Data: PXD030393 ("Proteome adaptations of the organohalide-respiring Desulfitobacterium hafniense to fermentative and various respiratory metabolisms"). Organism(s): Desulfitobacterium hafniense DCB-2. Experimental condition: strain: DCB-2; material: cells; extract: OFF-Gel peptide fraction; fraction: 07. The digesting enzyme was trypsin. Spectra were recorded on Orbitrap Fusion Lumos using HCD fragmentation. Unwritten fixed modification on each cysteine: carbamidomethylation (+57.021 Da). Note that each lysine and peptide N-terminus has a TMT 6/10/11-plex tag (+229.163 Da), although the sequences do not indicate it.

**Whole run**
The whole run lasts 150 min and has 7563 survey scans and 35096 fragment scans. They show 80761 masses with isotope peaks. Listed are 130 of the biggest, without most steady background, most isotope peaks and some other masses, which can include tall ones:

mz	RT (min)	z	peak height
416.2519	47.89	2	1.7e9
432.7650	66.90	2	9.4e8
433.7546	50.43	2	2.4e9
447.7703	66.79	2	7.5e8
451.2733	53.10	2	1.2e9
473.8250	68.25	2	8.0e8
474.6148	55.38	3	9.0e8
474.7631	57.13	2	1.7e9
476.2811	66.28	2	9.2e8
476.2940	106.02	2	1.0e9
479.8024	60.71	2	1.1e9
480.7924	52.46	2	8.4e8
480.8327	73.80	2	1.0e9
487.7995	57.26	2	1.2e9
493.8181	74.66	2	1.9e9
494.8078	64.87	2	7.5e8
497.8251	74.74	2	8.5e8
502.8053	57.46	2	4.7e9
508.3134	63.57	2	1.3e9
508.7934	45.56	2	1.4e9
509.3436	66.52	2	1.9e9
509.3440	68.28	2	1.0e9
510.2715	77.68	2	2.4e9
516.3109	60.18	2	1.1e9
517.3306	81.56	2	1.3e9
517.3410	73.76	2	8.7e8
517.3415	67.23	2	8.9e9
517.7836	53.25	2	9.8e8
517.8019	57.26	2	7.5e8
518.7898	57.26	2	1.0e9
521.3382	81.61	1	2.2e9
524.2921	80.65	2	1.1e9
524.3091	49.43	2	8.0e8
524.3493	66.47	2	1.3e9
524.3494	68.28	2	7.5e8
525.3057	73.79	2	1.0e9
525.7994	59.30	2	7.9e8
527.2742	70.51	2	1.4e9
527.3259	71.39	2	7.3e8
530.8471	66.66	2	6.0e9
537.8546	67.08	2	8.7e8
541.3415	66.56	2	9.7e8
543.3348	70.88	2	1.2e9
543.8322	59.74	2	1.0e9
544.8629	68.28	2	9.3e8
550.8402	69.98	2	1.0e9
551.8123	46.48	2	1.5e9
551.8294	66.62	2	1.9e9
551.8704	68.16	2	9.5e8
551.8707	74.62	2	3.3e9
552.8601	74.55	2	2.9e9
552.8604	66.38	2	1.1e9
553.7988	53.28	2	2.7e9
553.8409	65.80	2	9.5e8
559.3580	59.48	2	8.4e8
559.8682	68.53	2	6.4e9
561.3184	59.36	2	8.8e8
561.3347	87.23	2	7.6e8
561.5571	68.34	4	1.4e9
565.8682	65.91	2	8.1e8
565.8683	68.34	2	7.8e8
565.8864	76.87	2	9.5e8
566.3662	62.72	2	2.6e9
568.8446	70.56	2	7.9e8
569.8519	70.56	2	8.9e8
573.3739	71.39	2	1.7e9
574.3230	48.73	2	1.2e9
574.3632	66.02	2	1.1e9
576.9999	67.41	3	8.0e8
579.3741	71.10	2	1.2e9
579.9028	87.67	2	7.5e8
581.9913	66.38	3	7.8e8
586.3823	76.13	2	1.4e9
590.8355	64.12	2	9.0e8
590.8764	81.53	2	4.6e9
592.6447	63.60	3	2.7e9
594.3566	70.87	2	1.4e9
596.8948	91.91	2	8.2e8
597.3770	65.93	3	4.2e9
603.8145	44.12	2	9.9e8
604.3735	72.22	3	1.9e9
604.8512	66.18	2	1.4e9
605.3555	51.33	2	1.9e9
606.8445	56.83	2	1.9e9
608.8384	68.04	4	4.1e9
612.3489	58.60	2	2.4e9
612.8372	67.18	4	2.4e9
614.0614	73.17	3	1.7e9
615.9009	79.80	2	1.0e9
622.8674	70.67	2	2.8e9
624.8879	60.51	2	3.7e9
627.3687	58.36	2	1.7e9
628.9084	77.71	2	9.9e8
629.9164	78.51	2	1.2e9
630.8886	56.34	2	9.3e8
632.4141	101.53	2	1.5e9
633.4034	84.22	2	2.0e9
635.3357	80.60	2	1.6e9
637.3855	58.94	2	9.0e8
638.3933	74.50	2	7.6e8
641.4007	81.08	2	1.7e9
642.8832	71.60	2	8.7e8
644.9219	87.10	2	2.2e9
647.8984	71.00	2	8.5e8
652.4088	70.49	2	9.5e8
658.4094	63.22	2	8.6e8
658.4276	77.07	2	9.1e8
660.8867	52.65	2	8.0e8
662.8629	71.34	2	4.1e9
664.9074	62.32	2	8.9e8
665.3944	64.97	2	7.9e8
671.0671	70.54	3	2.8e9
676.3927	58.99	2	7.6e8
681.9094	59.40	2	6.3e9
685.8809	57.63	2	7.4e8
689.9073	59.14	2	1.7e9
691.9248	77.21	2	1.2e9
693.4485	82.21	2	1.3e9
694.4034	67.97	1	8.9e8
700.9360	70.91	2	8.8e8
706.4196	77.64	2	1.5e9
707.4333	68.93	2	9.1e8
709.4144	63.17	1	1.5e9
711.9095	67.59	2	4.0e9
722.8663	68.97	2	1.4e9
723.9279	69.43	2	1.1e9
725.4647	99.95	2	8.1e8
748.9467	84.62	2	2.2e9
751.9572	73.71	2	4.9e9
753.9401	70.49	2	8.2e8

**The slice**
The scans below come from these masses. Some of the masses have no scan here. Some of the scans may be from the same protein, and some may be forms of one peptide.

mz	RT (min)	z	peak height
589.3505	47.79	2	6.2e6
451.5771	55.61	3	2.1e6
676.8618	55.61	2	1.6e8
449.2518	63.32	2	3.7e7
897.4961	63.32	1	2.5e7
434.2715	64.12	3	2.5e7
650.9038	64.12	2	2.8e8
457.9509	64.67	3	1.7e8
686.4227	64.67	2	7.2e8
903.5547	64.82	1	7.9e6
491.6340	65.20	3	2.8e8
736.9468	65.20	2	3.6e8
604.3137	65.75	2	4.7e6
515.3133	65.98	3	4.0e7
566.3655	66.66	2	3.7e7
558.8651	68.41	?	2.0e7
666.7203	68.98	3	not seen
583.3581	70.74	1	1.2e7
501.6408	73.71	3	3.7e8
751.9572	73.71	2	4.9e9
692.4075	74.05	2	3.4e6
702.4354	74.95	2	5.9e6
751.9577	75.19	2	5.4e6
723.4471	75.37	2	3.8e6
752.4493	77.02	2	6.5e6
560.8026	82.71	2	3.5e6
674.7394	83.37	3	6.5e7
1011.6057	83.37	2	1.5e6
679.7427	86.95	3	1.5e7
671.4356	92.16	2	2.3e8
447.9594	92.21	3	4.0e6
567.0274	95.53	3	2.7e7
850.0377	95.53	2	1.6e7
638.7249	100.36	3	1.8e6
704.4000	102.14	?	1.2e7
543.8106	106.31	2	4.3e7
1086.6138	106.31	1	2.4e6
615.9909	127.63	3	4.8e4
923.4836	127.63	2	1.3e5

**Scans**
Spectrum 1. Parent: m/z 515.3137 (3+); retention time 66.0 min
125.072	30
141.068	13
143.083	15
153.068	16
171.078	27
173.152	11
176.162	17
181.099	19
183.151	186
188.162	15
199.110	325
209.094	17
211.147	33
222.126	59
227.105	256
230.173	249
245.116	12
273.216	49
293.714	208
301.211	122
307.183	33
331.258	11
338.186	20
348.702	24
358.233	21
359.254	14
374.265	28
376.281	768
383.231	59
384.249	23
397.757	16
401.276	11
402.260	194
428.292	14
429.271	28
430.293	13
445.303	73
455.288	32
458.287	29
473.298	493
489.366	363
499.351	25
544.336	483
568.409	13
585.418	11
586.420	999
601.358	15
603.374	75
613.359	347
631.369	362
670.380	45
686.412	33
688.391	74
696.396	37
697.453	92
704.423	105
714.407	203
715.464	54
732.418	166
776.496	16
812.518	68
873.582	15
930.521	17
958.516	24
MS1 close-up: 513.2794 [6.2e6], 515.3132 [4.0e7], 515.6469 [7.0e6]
Candidate sequences:
* ATAASTPEPIK, 0.99
Protein: Uncharacterized protein (Dhaf_3720, B8FRH6)
Ions assigned: 376.281: y1; 489.366: y2; 586.420: y3; 293.714: y3(2+); 715.464: y4; 358.233: y4(2+); 812.518: y5; 301.211: b1; 402.260: b2; 473.298: b3; 544.336: b4; 631.369: b5; 732.418: b6; 958.516: b8; 359.254: y1-NH3; 568.409: y3-H2O; 697.453: y4-H2O; 397.757: y5-H2O(2+); 384.249: b2-H2O; 455.288: b3-H2O; 613.359: b5-H2O; 714.407: b6-H2O; 273.216: a1; 374.265: a2; 445.303: a3; 603.374: a5; 704.423: a6; 930.521: a8; 143.083: int AA; 181.099: int TP-H2O; 183.151: int PI-CO; 199.110: int TP; 209.094: int PE-H2O; 211.147: int PI; 227.105: int PE; 230.173: tag ion

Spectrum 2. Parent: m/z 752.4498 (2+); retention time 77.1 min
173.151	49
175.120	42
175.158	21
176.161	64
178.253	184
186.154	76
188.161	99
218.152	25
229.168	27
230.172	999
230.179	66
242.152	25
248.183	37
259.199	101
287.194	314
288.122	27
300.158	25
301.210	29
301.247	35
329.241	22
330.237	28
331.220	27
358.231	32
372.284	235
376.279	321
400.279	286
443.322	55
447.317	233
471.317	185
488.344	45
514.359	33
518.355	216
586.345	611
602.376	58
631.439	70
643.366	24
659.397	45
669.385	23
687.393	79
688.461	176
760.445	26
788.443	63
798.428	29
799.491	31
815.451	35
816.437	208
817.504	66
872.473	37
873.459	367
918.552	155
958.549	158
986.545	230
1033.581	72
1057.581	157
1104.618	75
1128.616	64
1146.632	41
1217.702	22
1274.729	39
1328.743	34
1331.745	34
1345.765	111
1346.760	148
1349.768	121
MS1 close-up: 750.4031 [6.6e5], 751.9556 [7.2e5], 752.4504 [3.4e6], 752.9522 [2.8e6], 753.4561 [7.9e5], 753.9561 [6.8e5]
Candidate sequences:
* GLAN[+0.9840]TEGLAAK, 0.99
Protein: Uncharacterized protein (Dhaf_3720, B8FRH6)
Ions assigned: 376.279: y1; 447.317: y2; 518.355: y3; 631.439: y4; 688.461: y5; 817.504: y6; 918.552: y7; 1033.581: y8; 1104.618: y9; 1217.702: y10; 287.194: b1; 400.279: b2; 471.317: b3; 586.345: b4; 687.393: b5; 816.437: b6; 873.459: b7; 986.545: b8; 1057.581: b9; 1128.616: b10; 799.491: y6-H2O; 669.385: b5-H2O; 798.428: b6-H2O; 259.199: a1; 372.284: a2; 443.322: a3; 659.397: a5; 788.443: a6; 958.549: a8; 242.152: int GLA; 288.122: int AN[+0.9840]T; 300.158: int LAN[+0.9840]; 230.172: tag ion

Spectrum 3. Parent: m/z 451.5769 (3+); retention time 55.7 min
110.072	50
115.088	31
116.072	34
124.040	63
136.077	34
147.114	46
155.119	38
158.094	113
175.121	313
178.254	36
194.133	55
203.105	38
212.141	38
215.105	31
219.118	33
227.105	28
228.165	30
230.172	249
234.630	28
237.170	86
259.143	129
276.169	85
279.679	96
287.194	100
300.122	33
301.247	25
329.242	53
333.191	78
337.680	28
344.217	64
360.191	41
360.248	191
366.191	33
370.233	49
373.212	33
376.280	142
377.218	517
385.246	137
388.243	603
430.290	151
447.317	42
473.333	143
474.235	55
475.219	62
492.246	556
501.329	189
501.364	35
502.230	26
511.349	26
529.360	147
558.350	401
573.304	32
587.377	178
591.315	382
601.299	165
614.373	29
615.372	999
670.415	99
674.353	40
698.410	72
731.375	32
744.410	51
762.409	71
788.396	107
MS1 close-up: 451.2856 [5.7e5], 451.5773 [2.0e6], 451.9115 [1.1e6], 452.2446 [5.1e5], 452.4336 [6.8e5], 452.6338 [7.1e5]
Candidate sequences:
* GTIGGM[+15.9949]VDTTR, 0.99
Protein: FAD-dependent pyridine nucleotide-disulphide oxidoreductase (Dhaf_0851, B8FX28)
Ions assigned: 175.121: y1; 276.169: y2; 377.218: y3; 492.246: y4; 591.315: y5; 287.194: b1; 388.243: b2; 501.329: b3; 558.350: b4; 615.372: b5; 762.409: b6; 158.094: y1-NH3; 259.143: y2-NH3; 360.191: y3-NH3; 474.235: y4-H2O; 475.219: y4-NH3; 573.304: y5-H2O; 674.353: y6-CH4SO; 731.375: y7-CH4SO; 788.396: y8-CH4SO; 370.233: b2-H2O; 698.410: b6-CH4SO; 360.248: a2; 473.333: a3; 587.377: a5; 203.105: int TT; 215.105: int VD; 230.172: tag ion

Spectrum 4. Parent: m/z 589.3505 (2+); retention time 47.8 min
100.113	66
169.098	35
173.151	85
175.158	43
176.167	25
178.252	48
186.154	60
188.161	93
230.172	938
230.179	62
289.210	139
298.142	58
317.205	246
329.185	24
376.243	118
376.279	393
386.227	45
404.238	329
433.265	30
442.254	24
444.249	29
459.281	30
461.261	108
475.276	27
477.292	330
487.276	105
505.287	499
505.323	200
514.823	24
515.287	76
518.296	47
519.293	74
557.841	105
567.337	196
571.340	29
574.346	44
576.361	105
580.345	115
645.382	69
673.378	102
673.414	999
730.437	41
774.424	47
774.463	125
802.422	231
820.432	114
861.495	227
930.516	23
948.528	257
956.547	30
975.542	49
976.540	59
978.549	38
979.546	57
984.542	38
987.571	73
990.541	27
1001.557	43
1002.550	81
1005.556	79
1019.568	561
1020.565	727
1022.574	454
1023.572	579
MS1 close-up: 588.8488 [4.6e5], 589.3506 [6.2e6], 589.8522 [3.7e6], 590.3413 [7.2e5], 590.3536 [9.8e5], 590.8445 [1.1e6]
Candidate sequences:
* SSTPAEK, 0.99
Protein: Uncharacterized protein (Dhaf_3720, B8FRH6)
Ions assigned: 376.279: y1; 505.323: y2; 576.361: y3; 673.414: y4; 774.463: y5; 861.495: y6; 317.205: b1; 404.238: b2; 505.287: b3; 673.378: b5; 802.422: b6; 386.227: b2-H2O; 487.276: b3-H2O; 289.210: a1; 376.243: a2; 477.292: a3; 645.382: a5; 774.424: a6; 580.345: precursor-H2O(2+); 169.098: int PA; 298.142: int PAE; 230.172: tag ion

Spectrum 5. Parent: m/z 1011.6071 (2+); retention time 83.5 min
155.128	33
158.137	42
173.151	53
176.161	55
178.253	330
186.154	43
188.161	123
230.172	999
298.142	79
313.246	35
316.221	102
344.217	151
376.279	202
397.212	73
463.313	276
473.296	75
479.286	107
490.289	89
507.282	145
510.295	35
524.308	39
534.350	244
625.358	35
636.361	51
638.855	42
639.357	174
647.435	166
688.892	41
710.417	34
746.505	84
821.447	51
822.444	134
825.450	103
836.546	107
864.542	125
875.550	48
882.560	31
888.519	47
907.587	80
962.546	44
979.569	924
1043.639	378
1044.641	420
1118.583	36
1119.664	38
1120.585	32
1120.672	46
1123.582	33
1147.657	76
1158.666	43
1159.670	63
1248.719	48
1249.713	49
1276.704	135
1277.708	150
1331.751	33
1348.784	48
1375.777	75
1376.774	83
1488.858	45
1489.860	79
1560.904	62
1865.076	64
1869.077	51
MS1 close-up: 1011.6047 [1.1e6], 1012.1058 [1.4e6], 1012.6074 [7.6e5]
Candidate sequences:
* NYKDPAQ[+0.9840]VLASK, 0.99
Protein: Uncharacterized protein (Dhaf_3720, B8FRH6)
Ions assigned: 376.279: y1; 463.313: y2; 534.350: y3; 647.435: y4; 746.505: y5; 875.550: y6; 1043.639: y8; 1158.666: y9; 344.217: b1; 507.282: b2; 864.542: b3; 979.569: b4; 1147.657: b6; 1276.704: b7; 638.855: b7(2+); 1375.777: b8; 1488.858: b9; 962.546: b4-NH3; 316.221: a1; 479.286: a2; 836.546: a3; 1119.664: a6; 298.142: int PAQ[+0.9840]; 397.212: int PAQ[+0.9840]V; 473.296: int KD; 510.295: int PAQ[+0.9840]VL; 636.361: int YKD; 230.172: tag ion; 1044.641: y8 iso1; 1120.672: a6 iso1; 1277.708: b7 iso1; 1376.774: b8 iso1; 1489.860: b9 iso1

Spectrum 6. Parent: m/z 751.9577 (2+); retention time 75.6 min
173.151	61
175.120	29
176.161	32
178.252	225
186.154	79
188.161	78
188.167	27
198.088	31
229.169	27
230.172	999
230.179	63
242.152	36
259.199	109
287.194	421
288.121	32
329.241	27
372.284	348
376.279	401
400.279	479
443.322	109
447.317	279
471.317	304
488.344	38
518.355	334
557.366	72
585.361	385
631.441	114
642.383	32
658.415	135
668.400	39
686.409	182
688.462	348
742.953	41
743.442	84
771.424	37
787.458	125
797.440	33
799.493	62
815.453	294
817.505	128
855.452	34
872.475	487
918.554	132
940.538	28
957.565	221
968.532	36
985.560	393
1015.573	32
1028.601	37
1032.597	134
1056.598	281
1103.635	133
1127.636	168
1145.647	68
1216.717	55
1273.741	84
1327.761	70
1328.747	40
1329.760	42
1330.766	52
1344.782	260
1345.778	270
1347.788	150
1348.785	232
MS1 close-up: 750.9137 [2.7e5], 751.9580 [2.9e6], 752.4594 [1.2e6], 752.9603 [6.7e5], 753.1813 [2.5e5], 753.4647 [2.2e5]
Compared with scan 2, this peptide measures about 0.98 Da lighter. The peaks in common include that scan's b3, y1, y2, y3, y4, y5, y6 and y7. Shifted by that mass: scan 2's b4 to 585.361, b5 to 686.409, b6 to 815.453, b7 to 872.475, b8 to 985.560.
Candidate sequences:
* GLANTEGLAAK, 0.99
Protein: Uncharacterized protein (Dhaf_3720, B8FRH6)
Ions assigned: 376.279: y1; 447.317: y2; 518.355: y3; 631.441: y4; 688.462: y5; 817.505: y6; 918.554: y7; 1032.597: y8; 1103.635: y9; 1216.717: y10; 287.194: b1; 400.279: b2; 471.317: b3; 585.361: b4; 686.409: b5; 815.453: b6; 872.475: b7; 985.560: b8; 1056.598: b9; 1127.636: b10; 799.493: y6-H2O; 1015.573: y8-NH3; 668.400: b5-H2O; 797.440: b6-H2O; 855.452: b7-NH3; 968.532: b8-NH3; 259.199: a1; 372.284: a2; 443.322: a3; 557.366: a4; 658.415: a5; 787.458: a6; 957.565: a8; 1028.601: a9; 742.953: precursor-H2O(2+); 743.442: precursor-NH3(2+); 242.152: int GLA; 288.121: int TEG; 230.172: tag ion

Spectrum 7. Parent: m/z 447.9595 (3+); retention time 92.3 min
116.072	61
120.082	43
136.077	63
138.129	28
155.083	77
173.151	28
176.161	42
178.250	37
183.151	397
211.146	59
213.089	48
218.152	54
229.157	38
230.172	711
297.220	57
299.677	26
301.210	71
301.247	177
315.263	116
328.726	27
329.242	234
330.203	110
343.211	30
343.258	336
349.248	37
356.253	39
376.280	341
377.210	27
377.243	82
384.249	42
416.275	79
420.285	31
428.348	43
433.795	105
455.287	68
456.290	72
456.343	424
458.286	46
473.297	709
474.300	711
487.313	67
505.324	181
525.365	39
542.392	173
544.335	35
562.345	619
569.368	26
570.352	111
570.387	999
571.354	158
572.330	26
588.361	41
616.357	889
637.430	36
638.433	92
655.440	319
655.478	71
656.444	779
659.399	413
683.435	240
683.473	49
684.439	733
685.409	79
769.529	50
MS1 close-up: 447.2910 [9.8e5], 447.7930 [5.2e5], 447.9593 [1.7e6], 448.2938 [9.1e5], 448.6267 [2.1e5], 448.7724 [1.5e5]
Candidate sequences:
* LLNIPGEK, 0.99
Protein: FAD-dependent pyridine nucleotide-disulphide oxidoreductase (Dhaf_0851, B8FX28)
Ions assigned: 376.280: y1; 505.324: y2; 562.345: y3; 659.399: y4; 330.203: y4(2+); 343.258: b1; 456.343: b2; 570.387: b3; 683.473: b4; 487.313: y2-H2O; 544.335: y3-H2O; 315.263: a1; 428.348: a2; 542.392: a3; 655.478: a4; 230.172: tag ion

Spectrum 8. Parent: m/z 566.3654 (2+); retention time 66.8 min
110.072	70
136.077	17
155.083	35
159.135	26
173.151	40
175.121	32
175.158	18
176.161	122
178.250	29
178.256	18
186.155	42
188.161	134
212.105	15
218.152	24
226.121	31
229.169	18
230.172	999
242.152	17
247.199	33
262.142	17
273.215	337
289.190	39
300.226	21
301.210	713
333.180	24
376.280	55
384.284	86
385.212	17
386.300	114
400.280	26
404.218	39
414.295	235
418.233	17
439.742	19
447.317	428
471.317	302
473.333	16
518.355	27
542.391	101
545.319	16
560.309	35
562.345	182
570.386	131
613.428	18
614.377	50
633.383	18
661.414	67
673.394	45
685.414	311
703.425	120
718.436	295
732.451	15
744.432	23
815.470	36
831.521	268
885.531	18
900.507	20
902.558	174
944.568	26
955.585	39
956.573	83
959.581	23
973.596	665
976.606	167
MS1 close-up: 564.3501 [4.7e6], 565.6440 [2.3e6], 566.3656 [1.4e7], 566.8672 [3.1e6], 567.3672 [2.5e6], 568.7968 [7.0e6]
Candidate sequences:
* AVVDAAK, 0.99
Protein: Uncharacterized protein (Dhaf_3720, B8FRH6)
Ions assigned: 376.280: y1; 447.317: y2; 518.355: y3; 633.383: y4; 732.451: y5; 831.521: y6; 301.210: b1; 400.280: b2; 614.377: b4; 685.414: b5; 273.215: a1; 385.212: int VVDA; 230.172: tag ion

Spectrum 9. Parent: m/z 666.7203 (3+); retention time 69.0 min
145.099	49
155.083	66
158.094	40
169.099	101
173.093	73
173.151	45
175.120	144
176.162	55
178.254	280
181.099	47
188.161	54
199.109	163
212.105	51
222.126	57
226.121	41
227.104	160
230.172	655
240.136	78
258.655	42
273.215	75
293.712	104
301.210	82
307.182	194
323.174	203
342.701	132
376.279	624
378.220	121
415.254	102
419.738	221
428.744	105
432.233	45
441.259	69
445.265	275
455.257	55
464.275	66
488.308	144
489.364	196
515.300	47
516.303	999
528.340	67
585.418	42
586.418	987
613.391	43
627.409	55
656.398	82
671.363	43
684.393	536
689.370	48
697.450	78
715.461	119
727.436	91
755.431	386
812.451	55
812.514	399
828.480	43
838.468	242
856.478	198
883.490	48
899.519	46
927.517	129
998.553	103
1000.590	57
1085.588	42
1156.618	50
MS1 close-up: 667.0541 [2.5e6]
Compared with scan 1, the neutral mass is about 454.22 Da heavier. Shared peaks include that scan's y1, y2, y3, y3(2+), y4 and y5. Moved by the same mass: scan 1's b1 to 755.431 (b6 here), b2 to 856.478 (b7 here), b3 to 927.517 (b8 here), b4 to 998.553 (b9 here), b5 to 1085.588 (b10 here).
Candidate sequences:
* SQAPAATAASTPEPIK, 0.99
Protein: Uncharacterized protein (Dhaf_3720, B8FRH6)
Ions assigned: 376.279: y1; 489.364: y2; 586.418: y3; 293.712: y3(2+); 715.461: y4; 812.514: y5; 1000.590: y7; 445.265: b2; 516.303: b3; 684.393: b5; 755.431: b6; 856.478: b7; 927.517: b8; 998.553: b9; 1085.588: b10; 697.450: y4-H2O; 838.468: b7-H2O; 488.308: a3; 656.398: a5; 727.436: a6; 828.480: a7; 899.519: a8; 145.099: int AT-CO; 155.083: int AT-H2O; 169.099: int AP; 173.093: int AT; 181.099: int TP-H2O; 199.109: int TP; 227.104: int PE; 240.136: int APA; 230.172: tag ion

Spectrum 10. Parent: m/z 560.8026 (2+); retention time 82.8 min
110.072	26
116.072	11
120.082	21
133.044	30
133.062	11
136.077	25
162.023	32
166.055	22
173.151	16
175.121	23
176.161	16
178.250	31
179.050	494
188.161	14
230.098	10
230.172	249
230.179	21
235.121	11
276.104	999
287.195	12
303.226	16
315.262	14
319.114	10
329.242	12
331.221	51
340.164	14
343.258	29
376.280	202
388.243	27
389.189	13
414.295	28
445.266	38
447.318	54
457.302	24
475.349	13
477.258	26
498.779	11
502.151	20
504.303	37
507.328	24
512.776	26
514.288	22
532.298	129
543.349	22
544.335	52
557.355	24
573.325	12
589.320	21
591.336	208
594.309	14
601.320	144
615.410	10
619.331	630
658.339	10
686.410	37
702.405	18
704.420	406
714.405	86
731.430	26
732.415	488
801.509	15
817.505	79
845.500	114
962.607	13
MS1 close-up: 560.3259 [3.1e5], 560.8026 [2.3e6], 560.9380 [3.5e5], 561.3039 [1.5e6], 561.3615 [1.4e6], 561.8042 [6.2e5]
Candidate sequences:
* TGGSSLLPC, 0.99
Protein: FAD-dependent pyridine nucleotide-disulphide oxidoreductase (Dhaf_0851, B8FX28)
Ions assigned: 179.050: y1; 276.104: y2; 389.189: y3; 331.221: b1; 388.243: b2; 445.266: b3; 532.298: b4; 619.331: b5; 732.415: b6; 845.500: b7; 514.288: b4-H2O; 601.320: b5-H2O; 714.405: b6-H2O; 303.226: a1; 504.303: a4; 591.336: a5; 704.420: a6; 817.505: a7; 133.044: Imm-C(cam); 230.172: tag ion

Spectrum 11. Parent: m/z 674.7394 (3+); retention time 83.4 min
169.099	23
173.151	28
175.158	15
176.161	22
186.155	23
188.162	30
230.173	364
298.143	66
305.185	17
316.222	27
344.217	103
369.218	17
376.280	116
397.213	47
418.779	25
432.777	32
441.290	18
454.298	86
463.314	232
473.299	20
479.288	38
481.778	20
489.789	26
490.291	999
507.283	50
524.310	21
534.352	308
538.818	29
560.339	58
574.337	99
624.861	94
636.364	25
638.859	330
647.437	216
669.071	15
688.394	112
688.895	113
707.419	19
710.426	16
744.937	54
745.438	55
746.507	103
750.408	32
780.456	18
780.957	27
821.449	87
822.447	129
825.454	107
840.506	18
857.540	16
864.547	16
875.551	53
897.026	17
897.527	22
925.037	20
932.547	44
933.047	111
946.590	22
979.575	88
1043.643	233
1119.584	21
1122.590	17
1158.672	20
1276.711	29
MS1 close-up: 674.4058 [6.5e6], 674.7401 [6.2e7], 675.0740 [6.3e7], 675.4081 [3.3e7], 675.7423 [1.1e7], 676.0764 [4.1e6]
The same neutral mass as scan 5, in a different charge state and at about the same time. The peaks in common include scan 5's y1, y2, y3, y4, y5, y6, y8 and y9.
Candidate sequences:
* NYKDPAQ[+0.9840]VLASK, 0.99
Protein: Uncharacterized protein (Dhaf_3720, B8FRH6)
Ions assigned: 376.280: y1; 463.314: y2; 534.352: y3; 647.437: y4; 746.507: y5; 875.551: y6; 946.590: y7; 1043.643: y8; 1158.672: y9; 560.339: y11(3+); 344.217: b1; 507.283: b2; 864.547: b3; 432.777: b3(2+); 979.575: b4; 490.291: b4(2+); 538.818: b5(2+); 574.337: b6(2+); 1276.711: b7; 638.859: b7(2+); 688.394: b8(2+); 744.937: b9(2+); 780.456: b10(2+); 857.540: y6-H2O; 481.778: b4-NH3(2+); 316.222: a1; 479.288: a2; 669.071: precursor-NH3(3+); 169.099: int PA; 298.143: int PAQ[+0.9840]; 397.213: int PAQ[+0.9840]V; 473.299: int KD; 636.364: int YKD; 230.173: tag ion; 688.895: b8(2+) iso1; 745.438: b9(2+) iso1; 780.957: b10(2+) iso1

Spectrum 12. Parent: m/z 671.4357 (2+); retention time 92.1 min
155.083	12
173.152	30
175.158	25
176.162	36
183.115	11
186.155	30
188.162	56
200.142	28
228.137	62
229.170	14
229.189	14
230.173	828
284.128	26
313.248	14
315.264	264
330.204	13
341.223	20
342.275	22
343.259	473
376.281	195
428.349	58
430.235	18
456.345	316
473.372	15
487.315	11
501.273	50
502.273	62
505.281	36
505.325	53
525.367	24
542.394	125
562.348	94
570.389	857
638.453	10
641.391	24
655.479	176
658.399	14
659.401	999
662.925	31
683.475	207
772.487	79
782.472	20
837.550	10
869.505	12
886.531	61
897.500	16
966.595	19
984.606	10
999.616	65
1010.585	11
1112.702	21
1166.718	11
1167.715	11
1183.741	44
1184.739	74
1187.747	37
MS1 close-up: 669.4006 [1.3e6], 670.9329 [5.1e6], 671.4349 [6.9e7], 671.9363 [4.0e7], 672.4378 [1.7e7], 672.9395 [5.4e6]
Same neutral mass as scan 7, in a different charge state and at about the same time. Shared peaks include that scan's b2, b3, b4, y1, y2, y3, y4 and y4(2+).
Candidate sequences:
* LLNIPGEK, 0.99
Protein: FAD-dependent pyridine nucleotide-disulphide oxidoreductase (Dhaf_0851, B8FX28)
Ions assigned: 376.281: y1; 505.325: y2; 562.348: y3; 659.401: y4; 330.204: y4(2+); 772.487: y5; 886.531: y6; 999.616: y7; 343.259: b1; 456.345: b2; 570.389: b3; 683.475: b4; 837.550: b6; 966.595: b7; 487.315: y2-H2O; 641.391: y4-H2O; 869.505: y6-NH3; 315.264: a1; 428.349: a2; 542.394: a3; 655.479: a4; 662.925: precursor-NH3(2+); 155.083: int PG; 200.142: int LN-CO; 228.137: int LN; 284.128: int PGE; 341.223: int LNI; 230.173: tag ion

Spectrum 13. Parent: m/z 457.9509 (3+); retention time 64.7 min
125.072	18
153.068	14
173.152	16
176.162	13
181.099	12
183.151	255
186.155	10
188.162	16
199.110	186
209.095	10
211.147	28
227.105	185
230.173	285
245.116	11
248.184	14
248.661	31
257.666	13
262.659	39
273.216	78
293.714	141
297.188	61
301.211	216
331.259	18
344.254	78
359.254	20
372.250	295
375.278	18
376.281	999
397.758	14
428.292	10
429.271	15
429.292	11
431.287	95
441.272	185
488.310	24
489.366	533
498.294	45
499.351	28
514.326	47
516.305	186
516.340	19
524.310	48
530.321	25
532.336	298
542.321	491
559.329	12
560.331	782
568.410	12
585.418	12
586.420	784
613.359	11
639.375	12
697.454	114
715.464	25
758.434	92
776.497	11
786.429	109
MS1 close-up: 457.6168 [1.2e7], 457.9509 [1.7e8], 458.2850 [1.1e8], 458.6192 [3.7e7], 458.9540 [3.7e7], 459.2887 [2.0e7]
Relative to scan 1, this peptide measures about 172.09 Da lighter. Recurring here: that scan's b1, y1, y2, y3, y3(2+) and y4. Moved by the same mass: that scan's b4 to 372.250 (b2 here), b6 to 560.331 (b4 here), b8 to 786.429 (b6 here).
Candidate sequences:
* AASTPEPIK, 0.99
Protein: Uncharacterized protein (Dhaf_3720, B8FRH6)
Ions assigned: 376.281: y1; 489.366: y2; 586.420: y3; 293.714: y3(2+); 715.464: y4; 301.211: b1; 372.250: b2; 560.331: b4; 786.429: b6; 359.254: y1-NH3; 568.410: y3-H2O; 697.454: y4-H2O; 397.758: y5-H2O(2+); 441.272: b3-H2O; 542.321: b4-H2O; 639.375: b5-H2O; 273.216: a1; 344.254: a2; 431.287: a3; 532.336: a4; 758.434: a6; 181.099: int TP-H2O; 183.151: int PI-CO; 199.110: int TP; 209.095: int PE-H2O; 211.147: int PI; 227.105: int PE; 230.173: tag ion

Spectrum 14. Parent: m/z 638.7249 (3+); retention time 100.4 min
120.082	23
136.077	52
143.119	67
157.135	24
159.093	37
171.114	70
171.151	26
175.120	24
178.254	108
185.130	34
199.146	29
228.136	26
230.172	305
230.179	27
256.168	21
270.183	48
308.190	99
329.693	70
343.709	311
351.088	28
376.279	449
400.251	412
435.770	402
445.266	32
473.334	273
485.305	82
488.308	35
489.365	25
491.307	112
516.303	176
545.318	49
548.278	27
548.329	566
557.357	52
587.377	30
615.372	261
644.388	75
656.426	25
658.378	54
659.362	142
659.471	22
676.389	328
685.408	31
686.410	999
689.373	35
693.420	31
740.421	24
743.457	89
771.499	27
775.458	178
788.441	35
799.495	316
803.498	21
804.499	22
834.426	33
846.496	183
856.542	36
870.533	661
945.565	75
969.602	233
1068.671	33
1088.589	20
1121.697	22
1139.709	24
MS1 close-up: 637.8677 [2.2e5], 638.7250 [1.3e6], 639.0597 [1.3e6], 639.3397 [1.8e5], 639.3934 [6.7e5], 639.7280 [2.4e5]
Candidate sequences:
* TNAVAIAVVAVQGDK, 0.99
Protein: Uncharacterized protein (Dhaf_3720, B8FRH6)
Ions assigned: 376.279: y1; 491.307: y2; 548.329: y3; 676.389: y4; 775.458: y5; 846.496: y6; 945.565: y7; 445.266: b2; 516.303: b3; 615.372: b4; 686.410: b5; 799.495: b6; 870.533: b7; 969.602: b8; 1068.671: b9; 1139.709: b10; 658.378: y4-H2O; 659.362: y4-NH3; 329.693: y4-H2O(2+); 1121.697: b10-H2O; 488.308: a3; 587.377: a4; 771.499: a6; 143.119: int AV-CO; 157.135: int AI-CO; 171.114: int AV; 171.151: int VV-CO; 185.130: int AI; 199.146: int VV; 228.136: int VQ; 256.168: int AIA; 270.183: int AVV; 230.172: tag ion

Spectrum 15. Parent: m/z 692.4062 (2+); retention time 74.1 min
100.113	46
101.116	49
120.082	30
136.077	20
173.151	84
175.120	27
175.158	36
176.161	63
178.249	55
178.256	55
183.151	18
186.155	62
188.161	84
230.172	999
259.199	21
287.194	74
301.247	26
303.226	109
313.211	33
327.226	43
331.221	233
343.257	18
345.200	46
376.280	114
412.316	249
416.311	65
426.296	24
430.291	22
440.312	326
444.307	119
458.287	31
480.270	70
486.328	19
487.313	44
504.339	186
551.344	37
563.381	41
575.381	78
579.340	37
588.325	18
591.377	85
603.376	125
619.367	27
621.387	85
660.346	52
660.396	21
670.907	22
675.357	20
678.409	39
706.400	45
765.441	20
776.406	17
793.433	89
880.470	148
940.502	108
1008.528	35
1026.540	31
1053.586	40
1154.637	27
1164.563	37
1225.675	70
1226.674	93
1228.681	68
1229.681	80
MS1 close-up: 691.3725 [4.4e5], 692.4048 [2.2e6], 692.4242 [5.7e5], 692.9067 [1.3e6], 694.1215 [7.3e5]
Candidate sequences:
* TIFSSDQK, 0.99
Protein: ABC transporter related (Dhaf_4558, B8FWR1)
Ions assigned: 376.280: y1; 504.339: y2; 619.367: y3; 706.400: y4; 793.433: y5; 940.502: y6; 1053.586: y7; 331.221: b1; 444.307: b2; 591.377: b3; 678.409: b4; 765.441: b5; 880.470: b6; 1008.528: b7; 486.328: y2-H2O; 487.313: y2-NH3; 776.406: y5-NH3; 426.296: b2-H2O; 660.396: b4-H2O; 303.226: a1; 416.311: a2; 563.381: a3; 120.082: Imm-F; 230.172: tag ion

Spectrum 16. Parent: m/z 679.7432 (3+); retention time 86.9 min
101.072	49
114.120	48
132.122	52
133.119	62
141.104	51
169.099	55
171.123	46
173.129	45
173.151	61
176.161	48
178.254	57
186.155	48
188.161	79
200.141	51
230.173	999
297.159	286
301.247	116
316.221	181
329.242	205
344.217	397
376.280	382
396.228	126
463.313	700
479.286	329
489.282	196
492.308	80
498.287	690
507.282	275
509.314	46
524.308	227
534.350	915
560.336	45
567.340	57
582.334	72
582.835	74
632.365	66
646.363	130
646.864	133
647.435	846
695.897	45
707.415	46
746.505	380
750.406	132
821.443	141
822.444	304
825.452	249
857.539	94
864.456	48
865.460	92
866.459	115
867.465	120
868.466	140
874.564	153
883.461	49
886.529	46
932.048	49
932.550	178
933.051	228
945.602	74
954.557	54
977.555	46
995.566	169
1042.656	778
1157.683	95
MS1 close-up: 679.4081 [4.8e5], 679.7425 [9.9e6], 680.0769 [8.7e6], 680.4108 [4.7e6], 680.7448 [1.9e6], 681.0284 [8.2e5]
Candidate sequences: unassigned

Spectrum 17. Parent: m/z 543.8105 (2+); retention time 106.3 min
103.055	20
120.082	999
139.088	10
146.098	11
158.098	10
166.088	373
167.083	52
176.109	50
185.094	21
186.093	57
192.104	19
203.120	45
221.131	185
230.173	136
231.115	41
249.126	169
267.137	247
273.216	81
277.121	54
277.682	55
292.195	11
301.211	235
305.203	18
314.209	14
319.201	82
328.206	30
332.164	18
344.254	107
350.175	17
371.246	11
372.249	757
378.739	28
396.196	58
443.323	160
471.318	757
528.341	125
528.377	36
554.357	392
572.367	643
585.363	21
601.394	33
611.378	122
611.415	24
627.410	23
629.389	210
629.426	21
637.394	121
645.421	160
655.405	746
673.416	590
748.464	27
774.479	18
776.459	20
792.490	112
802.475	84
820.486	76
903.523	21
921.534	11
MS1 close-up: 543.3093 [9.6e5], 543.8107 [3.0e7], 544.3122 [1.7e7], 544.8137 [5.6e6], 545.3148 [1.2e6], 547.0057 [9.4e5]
Candidate sequences:
* AAVTTFTF, 0.99
Protein: Rubrerythrin (Dhaf_2295, B8FT92)
Ions assigned: 166.088: y1; 267.137: y2; 301.211: b1; 372.249: b2; 471.318: b3; 572.367: b4; 673.416: b5; 820.486: b6; 921.534: b7; 249.126: y2-H2O; 396.196: y3-H2O; 554.357: b4-H2O; 655.405: b5-H2O; 802.475: b6-H2O; 903.523: b7-H2O; 273.216: a1; 344.254: a2; 443.323: a3; 645.421: a5; 792.490: a6; 332.164: int TTF-H2O; 350.175: int TTF; 120.082: Imm-F; 230.173: tag ion

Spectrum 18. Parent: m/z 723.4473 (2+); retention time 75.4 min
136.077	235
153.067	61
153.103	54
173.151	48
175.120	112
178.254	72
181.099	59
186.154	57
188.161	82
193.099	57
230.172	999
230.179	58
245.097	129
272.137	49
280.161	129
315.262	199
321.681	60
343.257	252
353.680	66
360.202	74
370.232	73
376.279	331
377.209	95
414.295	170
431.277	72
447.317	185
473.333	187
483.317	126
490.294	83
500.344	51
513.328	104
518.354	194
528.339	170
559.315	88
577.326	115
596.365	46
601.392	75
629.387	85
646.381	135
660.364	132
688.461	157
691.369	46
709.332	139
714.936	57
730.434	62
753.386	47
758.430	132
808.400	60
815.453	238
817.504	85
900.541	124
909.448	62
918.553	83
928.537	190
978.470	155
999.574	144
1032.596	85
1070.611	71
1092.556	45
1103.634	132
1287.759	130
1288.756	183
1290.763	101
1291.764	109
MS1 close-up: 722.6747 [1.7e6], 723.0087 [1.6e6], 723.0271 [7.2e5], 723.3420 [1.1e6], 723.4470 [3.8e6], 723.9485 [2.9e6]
Relative to scan 6, the neutral mass is about 57.02 Da lighter. The peaks in common include scan 6's y1, y2, y3, y5, y6, y7, y8 and y9. Shifted by that mass: that scan's b2 to 343.257 (b1 here), b3 to 414.295 (b2 here), b4 to 528.339 (b3 here), b5 to 629.387 (b4 here), b6 to 758.430 (b5 here).
Candidate sequences:
* LANTEGLAAK, 0.99
Protein: Uncharacterized protein (Dhaf_3720, B8FRH6)
Ions assigned: 376.279: y1; 447.317: y2; 518.354: y3; 688.461: y5; 817.504: y6; 918.553: y7; 1032.596: y8; 1103.634: y9; 343.257: b1; 414.295: b2; 528.339: b3; 629.387: b4; 758.430: b5; 815.453: b6; 928.537: b7; 999.574: b8; 1070.611: b9; 900.541: y7-H2O; 315.262: a1; 500.344: a3; 601.392: a4; 730.434: a5; 714.936: precursor-NH3(2+); 230.172: tag ion

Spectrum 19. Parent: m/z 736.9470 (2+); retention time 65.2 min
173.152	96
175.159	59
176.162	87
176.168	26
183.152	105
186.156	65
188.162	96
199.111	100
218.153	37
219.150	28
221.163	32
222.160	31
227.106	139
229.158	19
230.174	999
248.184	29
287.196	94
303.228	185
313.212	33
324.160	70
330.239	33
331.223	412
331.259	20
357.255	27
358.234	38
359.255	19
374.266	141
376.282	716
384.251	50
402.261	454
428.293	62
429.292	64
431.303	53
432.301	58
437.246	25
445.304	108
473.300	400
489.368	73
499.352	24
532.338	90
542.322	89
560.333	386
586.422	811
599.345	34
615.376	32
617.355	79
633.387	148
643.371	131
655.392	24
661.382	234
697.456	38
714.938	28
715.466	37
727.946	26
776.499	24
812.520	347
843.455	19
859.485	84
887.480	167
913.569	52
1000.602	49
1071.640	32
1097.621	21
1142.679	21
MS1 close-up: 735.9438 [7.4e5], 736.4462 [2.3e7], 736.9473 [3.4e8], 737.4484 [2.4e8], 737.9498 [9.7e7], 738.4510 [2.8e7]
Relative to scan 1, this peptide measures about 71.04 Da lighter. The peaks in common include scan 1's y1, y2, y3, y4 and y5. Moved by the same mass: that scan's b2 to 331.223 (b1 here), b3 to 402.261 (b2 here), b4 to 473.300 (b3 here), b5 to 560.333 (b4 here), b6 to 661.382 (b5 here).
Candidate sequences:
* TAASTPEPIK, 0.99
Protein: Uncharacterized protein (Dhaf_3720, B8FRH6)
Ions assigned: 376.282: y1; 489.368: y2; 586.422: y3; 715.466: y4; 812.520: y5; 913.569: y6; 1000.602: y7; 1071.640: y8; 1142.679: y9; 331.223: b1; 402.261: b2; 473.300: b3; 560.333: b4; 661.382: b5; 887.480: b7; 1097.621: b9; 359.255: y1-NH3; 697.456: y4-H2O; 384.251: b2-H2O; 542.322: b4-H2O; 643.371: b5-H2O; 303.228: a1; 374.266: a2; 445.304: a3; 532.338: a4; 633.387: a5; 859.485: a7; 727.946: precursor-H2O(2+); 199.111: int TP; 227.106: int PE; 324.160: int PEP; 437.246: int PEPI; 230.174: tag ion

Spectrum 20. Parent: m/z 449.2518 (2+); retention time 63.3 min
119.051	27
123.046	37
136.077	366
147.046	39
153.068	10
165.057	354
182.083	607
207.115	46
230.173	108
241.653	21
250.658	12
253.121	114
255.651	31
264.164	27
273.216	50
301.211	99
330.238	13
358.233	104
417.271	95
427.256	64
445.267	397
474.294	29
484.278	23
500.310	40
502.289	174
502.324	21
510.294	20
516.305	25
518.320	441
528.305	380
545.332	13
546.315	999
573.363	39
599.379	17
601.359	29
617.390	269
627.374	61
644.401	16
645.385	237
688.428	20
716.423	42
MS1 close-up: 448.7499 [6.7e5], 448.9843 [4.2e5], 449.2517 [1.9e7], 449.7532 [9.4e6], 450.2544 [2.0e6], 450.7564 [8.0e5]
Candidate sequences:
* AGSTVAY, 0.99
Protein: Uncharacterized protein (Dhaf_3720, B8FRH6)
Ions assigned: 182.083: y1; 253.121: y2; 301.211: b1; 358.233: b2; 445.267: b3; 546.315: b4; 645.385: b5; 716.423: b6; 427.256: b3-H2O; 528.305: b4-H2O; 627.374: b5-H2O; 273.216: a1; 330.238: a2; 417.271: a3; 518.320: a4; 617.390: a5; 688.428: a6; 136.077: Imm-Y; 230.173: tag ion

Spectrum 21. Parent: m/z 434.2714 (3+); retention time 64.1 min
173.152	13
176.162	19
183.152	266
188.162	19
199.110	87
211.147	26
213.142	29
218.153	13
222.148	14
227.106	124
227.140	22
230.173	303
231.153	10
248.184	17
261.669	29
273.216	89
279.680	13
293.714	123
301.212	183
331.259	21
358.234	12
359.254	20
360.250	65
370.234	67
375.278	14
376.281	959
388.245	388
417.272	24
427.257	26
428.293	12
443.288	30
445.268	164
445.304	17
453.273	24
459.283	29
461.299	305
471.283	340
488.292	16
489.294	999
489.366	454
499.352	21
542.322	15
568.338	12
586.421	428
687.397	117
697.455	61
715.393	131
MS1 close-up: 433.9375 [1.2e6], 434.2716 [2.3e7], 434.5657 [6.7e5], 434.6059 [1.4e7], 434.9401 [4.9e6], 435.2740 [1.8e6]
Compared with scan 13, this peptide measures about 71.04 Da lighter. The peaks in common include scan 13's b1, y1, y2, y3 and y3(2+). Shifted by that mass: that scan's b4 to 489.294 (b3 here), b6 to 715.393 (b5 here).
Candidate sequences:
* ASTPEPIK, 0.99
Protein: Uncharacterized protein (Dhaf_3720, B8FRH6)
Ions assigned: 376.281: y1; 489.366: y2; 586.421: y3; 293.714: y3(2+); 358.234: y4(2+); 301.212: b1; 388.245: b2; 489.294: b3; 715.393: b5; 359.254: y1-NH3; 697.455: y4-H2O; 370.234: b2-H2O; 471.283: b3-H2O; 568.338: b4-H2O; 273.216: a1; 360.250: a2; 461.299: a3; 687.397: a5; 183.152: int PI-CO; 199.110: int TP; 211.147: int PI; 227.106: int PE; 230.173: tag ion

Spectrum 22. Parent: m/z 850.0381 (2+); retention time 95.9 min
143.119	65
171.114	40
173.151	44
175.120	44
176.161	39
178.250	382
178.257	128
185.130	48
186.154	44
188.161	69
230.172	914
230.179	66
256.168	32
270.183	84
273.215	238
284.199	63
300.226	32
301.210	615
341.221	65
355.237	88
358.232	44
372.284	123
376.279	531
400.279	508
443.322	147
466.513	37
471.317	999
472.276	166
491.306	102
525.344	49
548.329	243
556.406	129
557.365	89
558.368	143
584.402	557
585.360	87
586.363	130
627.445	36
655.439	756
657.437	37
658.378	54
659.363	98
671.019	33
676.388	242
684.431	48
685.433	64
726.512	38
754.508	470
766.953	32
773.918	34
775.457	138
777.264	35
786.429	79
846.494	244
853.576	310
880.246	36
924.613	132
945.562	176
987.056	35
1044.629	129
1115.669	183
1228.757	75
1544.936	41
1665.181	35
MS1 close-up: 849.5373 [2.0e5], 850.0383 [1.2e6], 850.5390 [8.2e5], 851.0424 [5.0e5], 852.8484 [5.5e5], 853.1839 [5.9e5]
Against scan 14, this peptide measures about 215.09 Da lighter. Recurring here: scan 14's y1, y2, y3, y4, y5, y6 and y7. Moved by the same mass: scan 14's b3 to 301.210 (b1 here), b4 to 400.279 (b2 here), b5 to 471.317 (b3 here), b6 to 584.402 (b4 here), b7 to 655.439 (b5 here).
Candidate sequences:
* AVAIAVVAVQGDK, 0.99
Protein: Uncharacterized protein (Dhaf_3720, B8FRH6)
Ions assigned: 376.279: y1; 491.306: y2; 548.329: y3; 676.388: y4; 775.457: y5; 846.494: y6; 945.562: y7; 1044.629: y8; 1115.669: y9; 1228.757: y10; 301.210: b1; 400.279: b2; 471.317: b3; 584.402: b4; 655.439: b5; 754.508: b6; 853.576: b7; 924.613: b8; 658.378: y4-H2O; 659.363: y4-NH3; 273.215: a1; 372.284: a2; 443.322: a3; 556.406: a4; 627.445: a5; 726.512: a6; 143.119: int VA-CO; 171.114: int VA; 185.130: int AI; 256.168: int AIA; 270.183: int AVV; 284.199: int VAI; 341.221: int AVVA; 355.237: int VAIA; 230.172: tag ion

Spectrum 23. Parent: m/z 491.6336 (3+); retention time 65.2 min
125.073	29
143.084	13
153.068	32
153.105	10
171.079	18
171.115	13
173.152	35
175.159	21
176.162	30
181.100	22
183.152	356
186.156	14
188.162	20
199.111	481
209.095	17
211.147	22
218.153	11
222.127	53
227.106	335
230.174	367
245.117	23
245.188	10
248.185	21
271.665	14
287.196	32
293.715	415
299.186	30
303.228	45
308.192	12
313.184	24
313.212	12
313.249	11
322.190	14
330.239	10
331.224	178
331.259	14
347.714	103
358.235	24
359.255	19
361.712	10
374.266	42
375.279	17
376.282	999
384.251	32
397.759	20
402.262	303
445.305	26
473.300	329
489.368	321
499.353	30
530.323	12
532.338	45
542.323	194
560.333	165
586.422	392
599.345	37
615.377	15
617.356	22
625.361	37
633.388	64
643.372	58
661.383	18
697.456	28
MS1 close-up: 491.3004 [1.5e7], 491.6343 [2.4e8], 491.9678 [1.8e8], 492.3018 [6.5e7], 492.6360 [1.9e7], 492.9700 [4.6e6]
Same neutral mass as scan 19, at another charge and at about the same time. The peaks in common include scan 19's b1, b2, b3, b4, b5, y1, y2 and y3.
Candidate sequences:
* TAASTPEPIK, 0.99
Protein: Uncharacterized protein (Dhaf_3720, B8FRH6)
Ions assigned: 376.282: y1; 489.368: y2; 245.188: y2(2+); 586.422: y3; 293.715: y3(2+); 358.235: y4(2+); 331.224: b1; 402.262: b2; 473.300: b3; 560.333: b4; 661.383: b5; 359.255: y1-NH3; 697.456: y4-H2O; 397.759: y5-H2O(2+); 384.251: b2-H2O; 542.323: b4-H2O; 643.372: b5-H2O; 303.228: a1; 374.266: a2; 445.305: a3; 532.338: a4; 633.388: a5; 143.084: int AA; 171.115: int TP-CO; 181.100: int TP-H2O; 183.152: int PI-CO; 199.111: int TP; 209.095: int PE-H2O; 211.147: int PI; 227.106: int PE; 230.174: tag ion

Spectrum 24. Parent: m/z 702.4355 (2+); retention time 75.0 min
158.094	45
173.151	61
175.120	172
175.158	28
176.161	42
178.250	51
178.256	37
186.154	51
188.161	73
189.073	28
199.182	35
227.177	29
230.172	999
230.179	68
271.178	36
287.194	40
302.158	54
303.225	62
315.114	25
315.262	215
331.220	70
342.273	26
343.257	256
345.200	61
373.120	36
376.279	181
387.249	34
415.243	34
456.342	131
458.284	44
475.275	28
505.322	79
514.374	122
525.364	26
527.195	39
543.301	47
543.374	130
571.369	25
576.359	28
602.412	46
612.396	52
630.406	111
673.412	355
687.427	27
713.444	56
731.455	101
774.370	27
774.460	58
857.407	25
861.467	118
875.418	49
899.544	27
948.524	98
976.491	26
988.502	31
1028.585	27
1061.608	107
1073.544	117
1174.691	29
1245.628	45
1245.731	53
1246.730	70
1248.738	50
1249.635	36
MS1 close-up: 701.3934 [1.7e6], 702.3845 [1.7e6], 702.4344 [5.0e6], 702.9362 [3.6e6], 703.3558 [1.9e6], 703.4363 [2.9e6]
Against scan 4, the neutral mass is about 226.17 Da heavier. The peaks in common include scan 4's y1, y2, y3, y4 and y5. Moved by the same mass: that scan's b1 to 543.374 (b3 here), b2 to 630.406 (b4 here), b3 to 731.455 (b5 here), b5 to 899.544 (b7 here), b6 to 1028.585 (b8 here).
Candidate sequences:
* ILSSTPAEK, 0.99
Protein: Uncharacterized protein (Dhaf_3720, B8FRH6)
Ions assigned: 376.279: y1; 505.322: y2; 576.359: y3; 673.412: y4; 774.460: y5; 948.524: y7; 1061.608: y8; 343.257: b1; 456.342: b2; 543.374: b3; 630.406: b4; 731.455: b5; 899.544: b7; 1028.585: b8; 525.364: b3-H2O; 612.396: b4-H2O; 713.444: b5-H2O; 315.262: a1; 602.412: a4; 230.172: tag ion

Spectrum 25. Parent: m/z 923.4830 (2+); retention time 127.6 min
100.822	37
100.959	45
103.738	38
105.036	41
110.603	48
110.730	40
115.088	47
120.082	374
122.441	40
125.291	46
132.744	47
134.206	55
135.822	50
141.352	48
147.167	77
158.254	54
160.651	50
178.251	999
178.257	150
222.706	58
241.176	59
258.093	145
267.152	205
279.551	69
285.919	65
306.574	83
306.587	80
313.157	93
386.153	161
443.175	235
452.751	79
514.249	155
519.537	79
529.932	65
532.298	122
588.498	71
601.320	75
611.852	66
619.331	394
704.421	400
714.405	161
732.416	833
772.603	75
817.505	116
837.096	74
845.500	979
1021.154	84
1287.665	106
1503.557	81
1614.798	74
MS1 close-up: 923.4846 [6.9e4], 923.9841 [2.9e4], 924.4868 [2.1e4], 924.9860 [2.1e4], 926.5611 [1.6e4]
Compared with scan 10, the neutral mass is about 725.36 Da heavier. Shared peaks include scan 10's b4, b5, b6 and b7.
Candidate sequences:
* TGGSSLLPCQGVFFF, 0.90
Protein: FAD-dependent pyridine nucleotide-disulphide oxidoreductase (Dhaf_0851, B8FX28)
Ions assigned: 313.157: y2; 532.298: b4; 619.331: b5; 732.416: b6; 845.500: b7; 1287.665: b11; 601.320: b5-H2O; 714.405: b6-H2O; 704.421: a6; 817.505: a7; 258.093: int PC; 386.153: int PCQ; 443.175: int PCQG; 120.082: Imm-F

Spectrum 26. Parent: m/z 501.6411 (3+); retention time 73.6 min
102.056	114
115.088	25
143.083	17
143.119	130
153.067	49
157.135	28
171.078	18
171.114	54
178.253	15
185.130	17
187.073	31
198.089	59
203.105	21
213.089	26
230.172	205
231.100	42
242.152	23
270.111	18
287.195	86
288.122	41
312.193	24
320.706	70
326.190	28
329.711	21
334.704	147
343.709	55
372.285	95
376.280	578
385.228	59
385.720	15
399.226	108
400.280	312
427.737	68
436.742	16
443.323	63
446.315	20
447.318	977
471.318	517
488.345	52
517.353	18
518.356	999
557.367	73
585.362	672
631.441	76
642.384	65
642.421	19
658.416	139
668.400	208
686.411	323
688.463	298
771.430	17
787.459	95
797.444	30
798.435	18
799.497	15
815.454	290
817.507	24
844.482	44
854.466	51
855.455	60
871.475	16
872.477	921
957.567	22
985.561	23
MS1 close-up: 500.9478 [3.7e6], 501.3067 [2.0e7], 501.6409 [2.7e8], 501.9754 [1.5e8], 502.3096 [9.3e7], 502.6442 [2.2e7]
Same neutral mass as scan 6, in a different charge state, but 2 min earlier. The peaks in common include scan 6's b7, b8, y1, y2, y3, y4, y5 and y6.
Candidate sequences:
* GLANTEGLAAK, 0.99
Protein: Uncharacterized protein (Dhaf_3720, B8FRH6)
Ions assigned: 376.280: y1; 447.318: y2; 518.356: y3; 631.441: y4; 688.463: y5; 817.507: y6; 287.195: b1; 400.280: b2; 471.318: b3; 585.362: b4; 686.411: b5; 815.454: b6; 872.477: b7; 985.561: b8; 799.497: y6-H2O; 668.400: b5-H2O; 797.444: b6-H2O; 798.435: b6-NH3; 854.466: b7-H2O; 855.455: b7-NH3; 372.285: a2; 443.323: a3; 557.367: a4; 658.416: a5; 787.459: a6; 844.482: a7; 957.567: a8; 115.088: int AA-CO; 143.083: int AA; 143.119: int GL-CO; 157.135: int LA-CO; 171.114: int GL; 185.130: int LA; 187.073: int EG; 203.105: int TE-CO; 213.089: int TE-H2O; 231.100: int TE; 242.152: int GLA; 270.111: int TEG-H2O; 288.122: int TEG; 102.056: Imm-E; 230.172: tag ion

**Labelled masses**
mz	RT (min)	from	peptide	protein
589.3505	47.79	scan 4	SSTPAEK	Uncharacterized protein (B8FRH6)
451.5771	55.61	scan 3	GTIGGM[+15.9949]VDTTR	FAD-dependent pyridine nucleotide-disulphide oxidoreductase (B8FX28)
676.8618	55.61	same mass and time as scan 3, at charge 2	GTIGGM[+15.9949]VDTTR	FAD-dependent pyridine nucleotide-disulphide oxidoreductase (B8FX28)
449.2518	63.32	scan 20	AGSTVAY	Uncharacterized protein (B8FRH6)
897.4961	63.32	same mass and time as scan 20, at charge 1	AGSTVAY	Uncharacterized protein (B8FRH6)
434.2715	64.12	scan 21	ASTPEPIK	Uncharacterized protein (B8FRH6)
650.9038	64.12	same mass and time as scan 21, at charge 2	ASTPEPIK	Uncharacterized protein (B8FRH6)
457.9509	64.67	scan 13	AASTPEPIK	Uncharacterized protein (B8FRH6)
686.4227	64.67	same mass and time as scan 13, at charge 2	AASTPEPIK	Uncharacterized protein (B8FRH6)
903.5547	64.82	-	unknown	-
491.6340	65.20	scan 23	TAASTPEPIK	Uncharacterized protein (B8FRH6)
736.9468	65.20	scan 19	TAASTPEPIK	Uncharacterized protein (B8FRH6)
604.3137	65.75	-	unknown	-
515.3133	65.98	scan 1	ATAASTPEPIK	Uncharacterized protein (B8FRH6)
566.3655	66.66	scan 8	AVVDAAK	Uncharacterized protein (B8FRH6)
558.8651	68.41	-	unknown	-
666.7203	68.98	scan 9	SQAPAATAASTPEPIK	Uncharacterized protein (B8FRH6)
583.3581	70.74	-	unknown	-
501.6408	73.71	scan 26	GLANTEGLAAK	Uncharacterized protein (B8FRH6)
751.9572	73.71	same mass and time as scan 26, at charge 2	GLANTEGLAAK	Uncharacterized protein (B8FRH6)
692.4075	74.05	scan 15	TIFSSDQK	ABC transporter related (B8FWR1)
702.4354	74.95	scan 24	ILSSTPAEK	Uncharacterized protein (B8FRH6)
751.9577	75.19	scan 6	GLANTEGLAAK	Uncharacterized protein (B8FRH6)
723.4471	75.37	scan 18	LANTEGLAAK	Uncharacterized protein (B8FRH6)
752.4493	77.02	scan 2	GLAN[+0.9840]TEGLAAK	Uncharacterized protein (B8FRH6)
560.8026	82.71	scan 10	TGGSSLLPC	FAD-dependent pyridine nucleotide-disulphide oxidoreductase (B8FX28)
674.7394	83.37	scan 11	NYKDPAQ[+0.9840]VLASK	Uncharacterized protein (B8FRH6)
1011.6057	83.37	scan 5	NYKDPAQ[+0.9840]VLASK	Uncharacterized protein (B8FRH6)
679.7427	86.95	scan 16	unknown	-
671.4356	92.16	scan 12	LLNIPGEK	FAD-dependent pyridine nucleotide-disulphide oxidoreductase (B8FX28)
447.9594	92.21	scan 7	LLNIPGEK	FAD-dependent pyridine nucleotide-disulphide oxidoreductase (B8FX28)
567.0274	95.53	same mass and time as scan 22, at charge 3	AVAIAVVAVQGDK	Uncharacterized protein (B8FRH6)
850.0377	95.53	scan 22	AVAIAVVAVQGDK	Uncharacterized protein (B8FRH6)
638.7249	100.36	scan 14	TNAVAIAVVAVQGDK	Uncharacterized protein (B8FRH6)
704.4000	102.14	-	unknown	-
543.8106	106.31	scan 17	AAVTTFTF	Rubrerythrin (B8FT92)
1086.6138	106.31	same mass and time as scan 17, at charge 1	AAVTTFTF	Rubrerythrin (B8FT92)
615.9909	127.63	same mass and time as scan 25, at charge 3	TGGSSLLPCQGVFFF	FAD-dependent pyridine nucleotide-disulphide oxidoreductase (B8FX28)
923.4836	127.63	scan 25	TGGSSLLPCQGVFFF	FAD-dependent pyridine nucleotide-disulphide oxidoreductase (B8FX28)

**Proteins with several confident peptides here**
- Scans 1, 2, 4, 5, 6, 8, 9, 11, 13, 14, 18, 19, 20, 21, 22, 23, 24 and 26: 14 peptides of Uncharacterized protein (Dhaf_3720, B8FRH6). These scans cover residues 22-37, 48-62, 81-103, 118-124, 146-154 and 174-180 of its 183 residues.
- Scans 3, 7, 10, 12 and 25: 4 peptides of FAD-dependent pyridine nucleotide-disulphide oxidoreductase (Dhaf_0851, B8FX28). These scans cover residues 36-46, 117-124 and 224-238 of its 406 residues.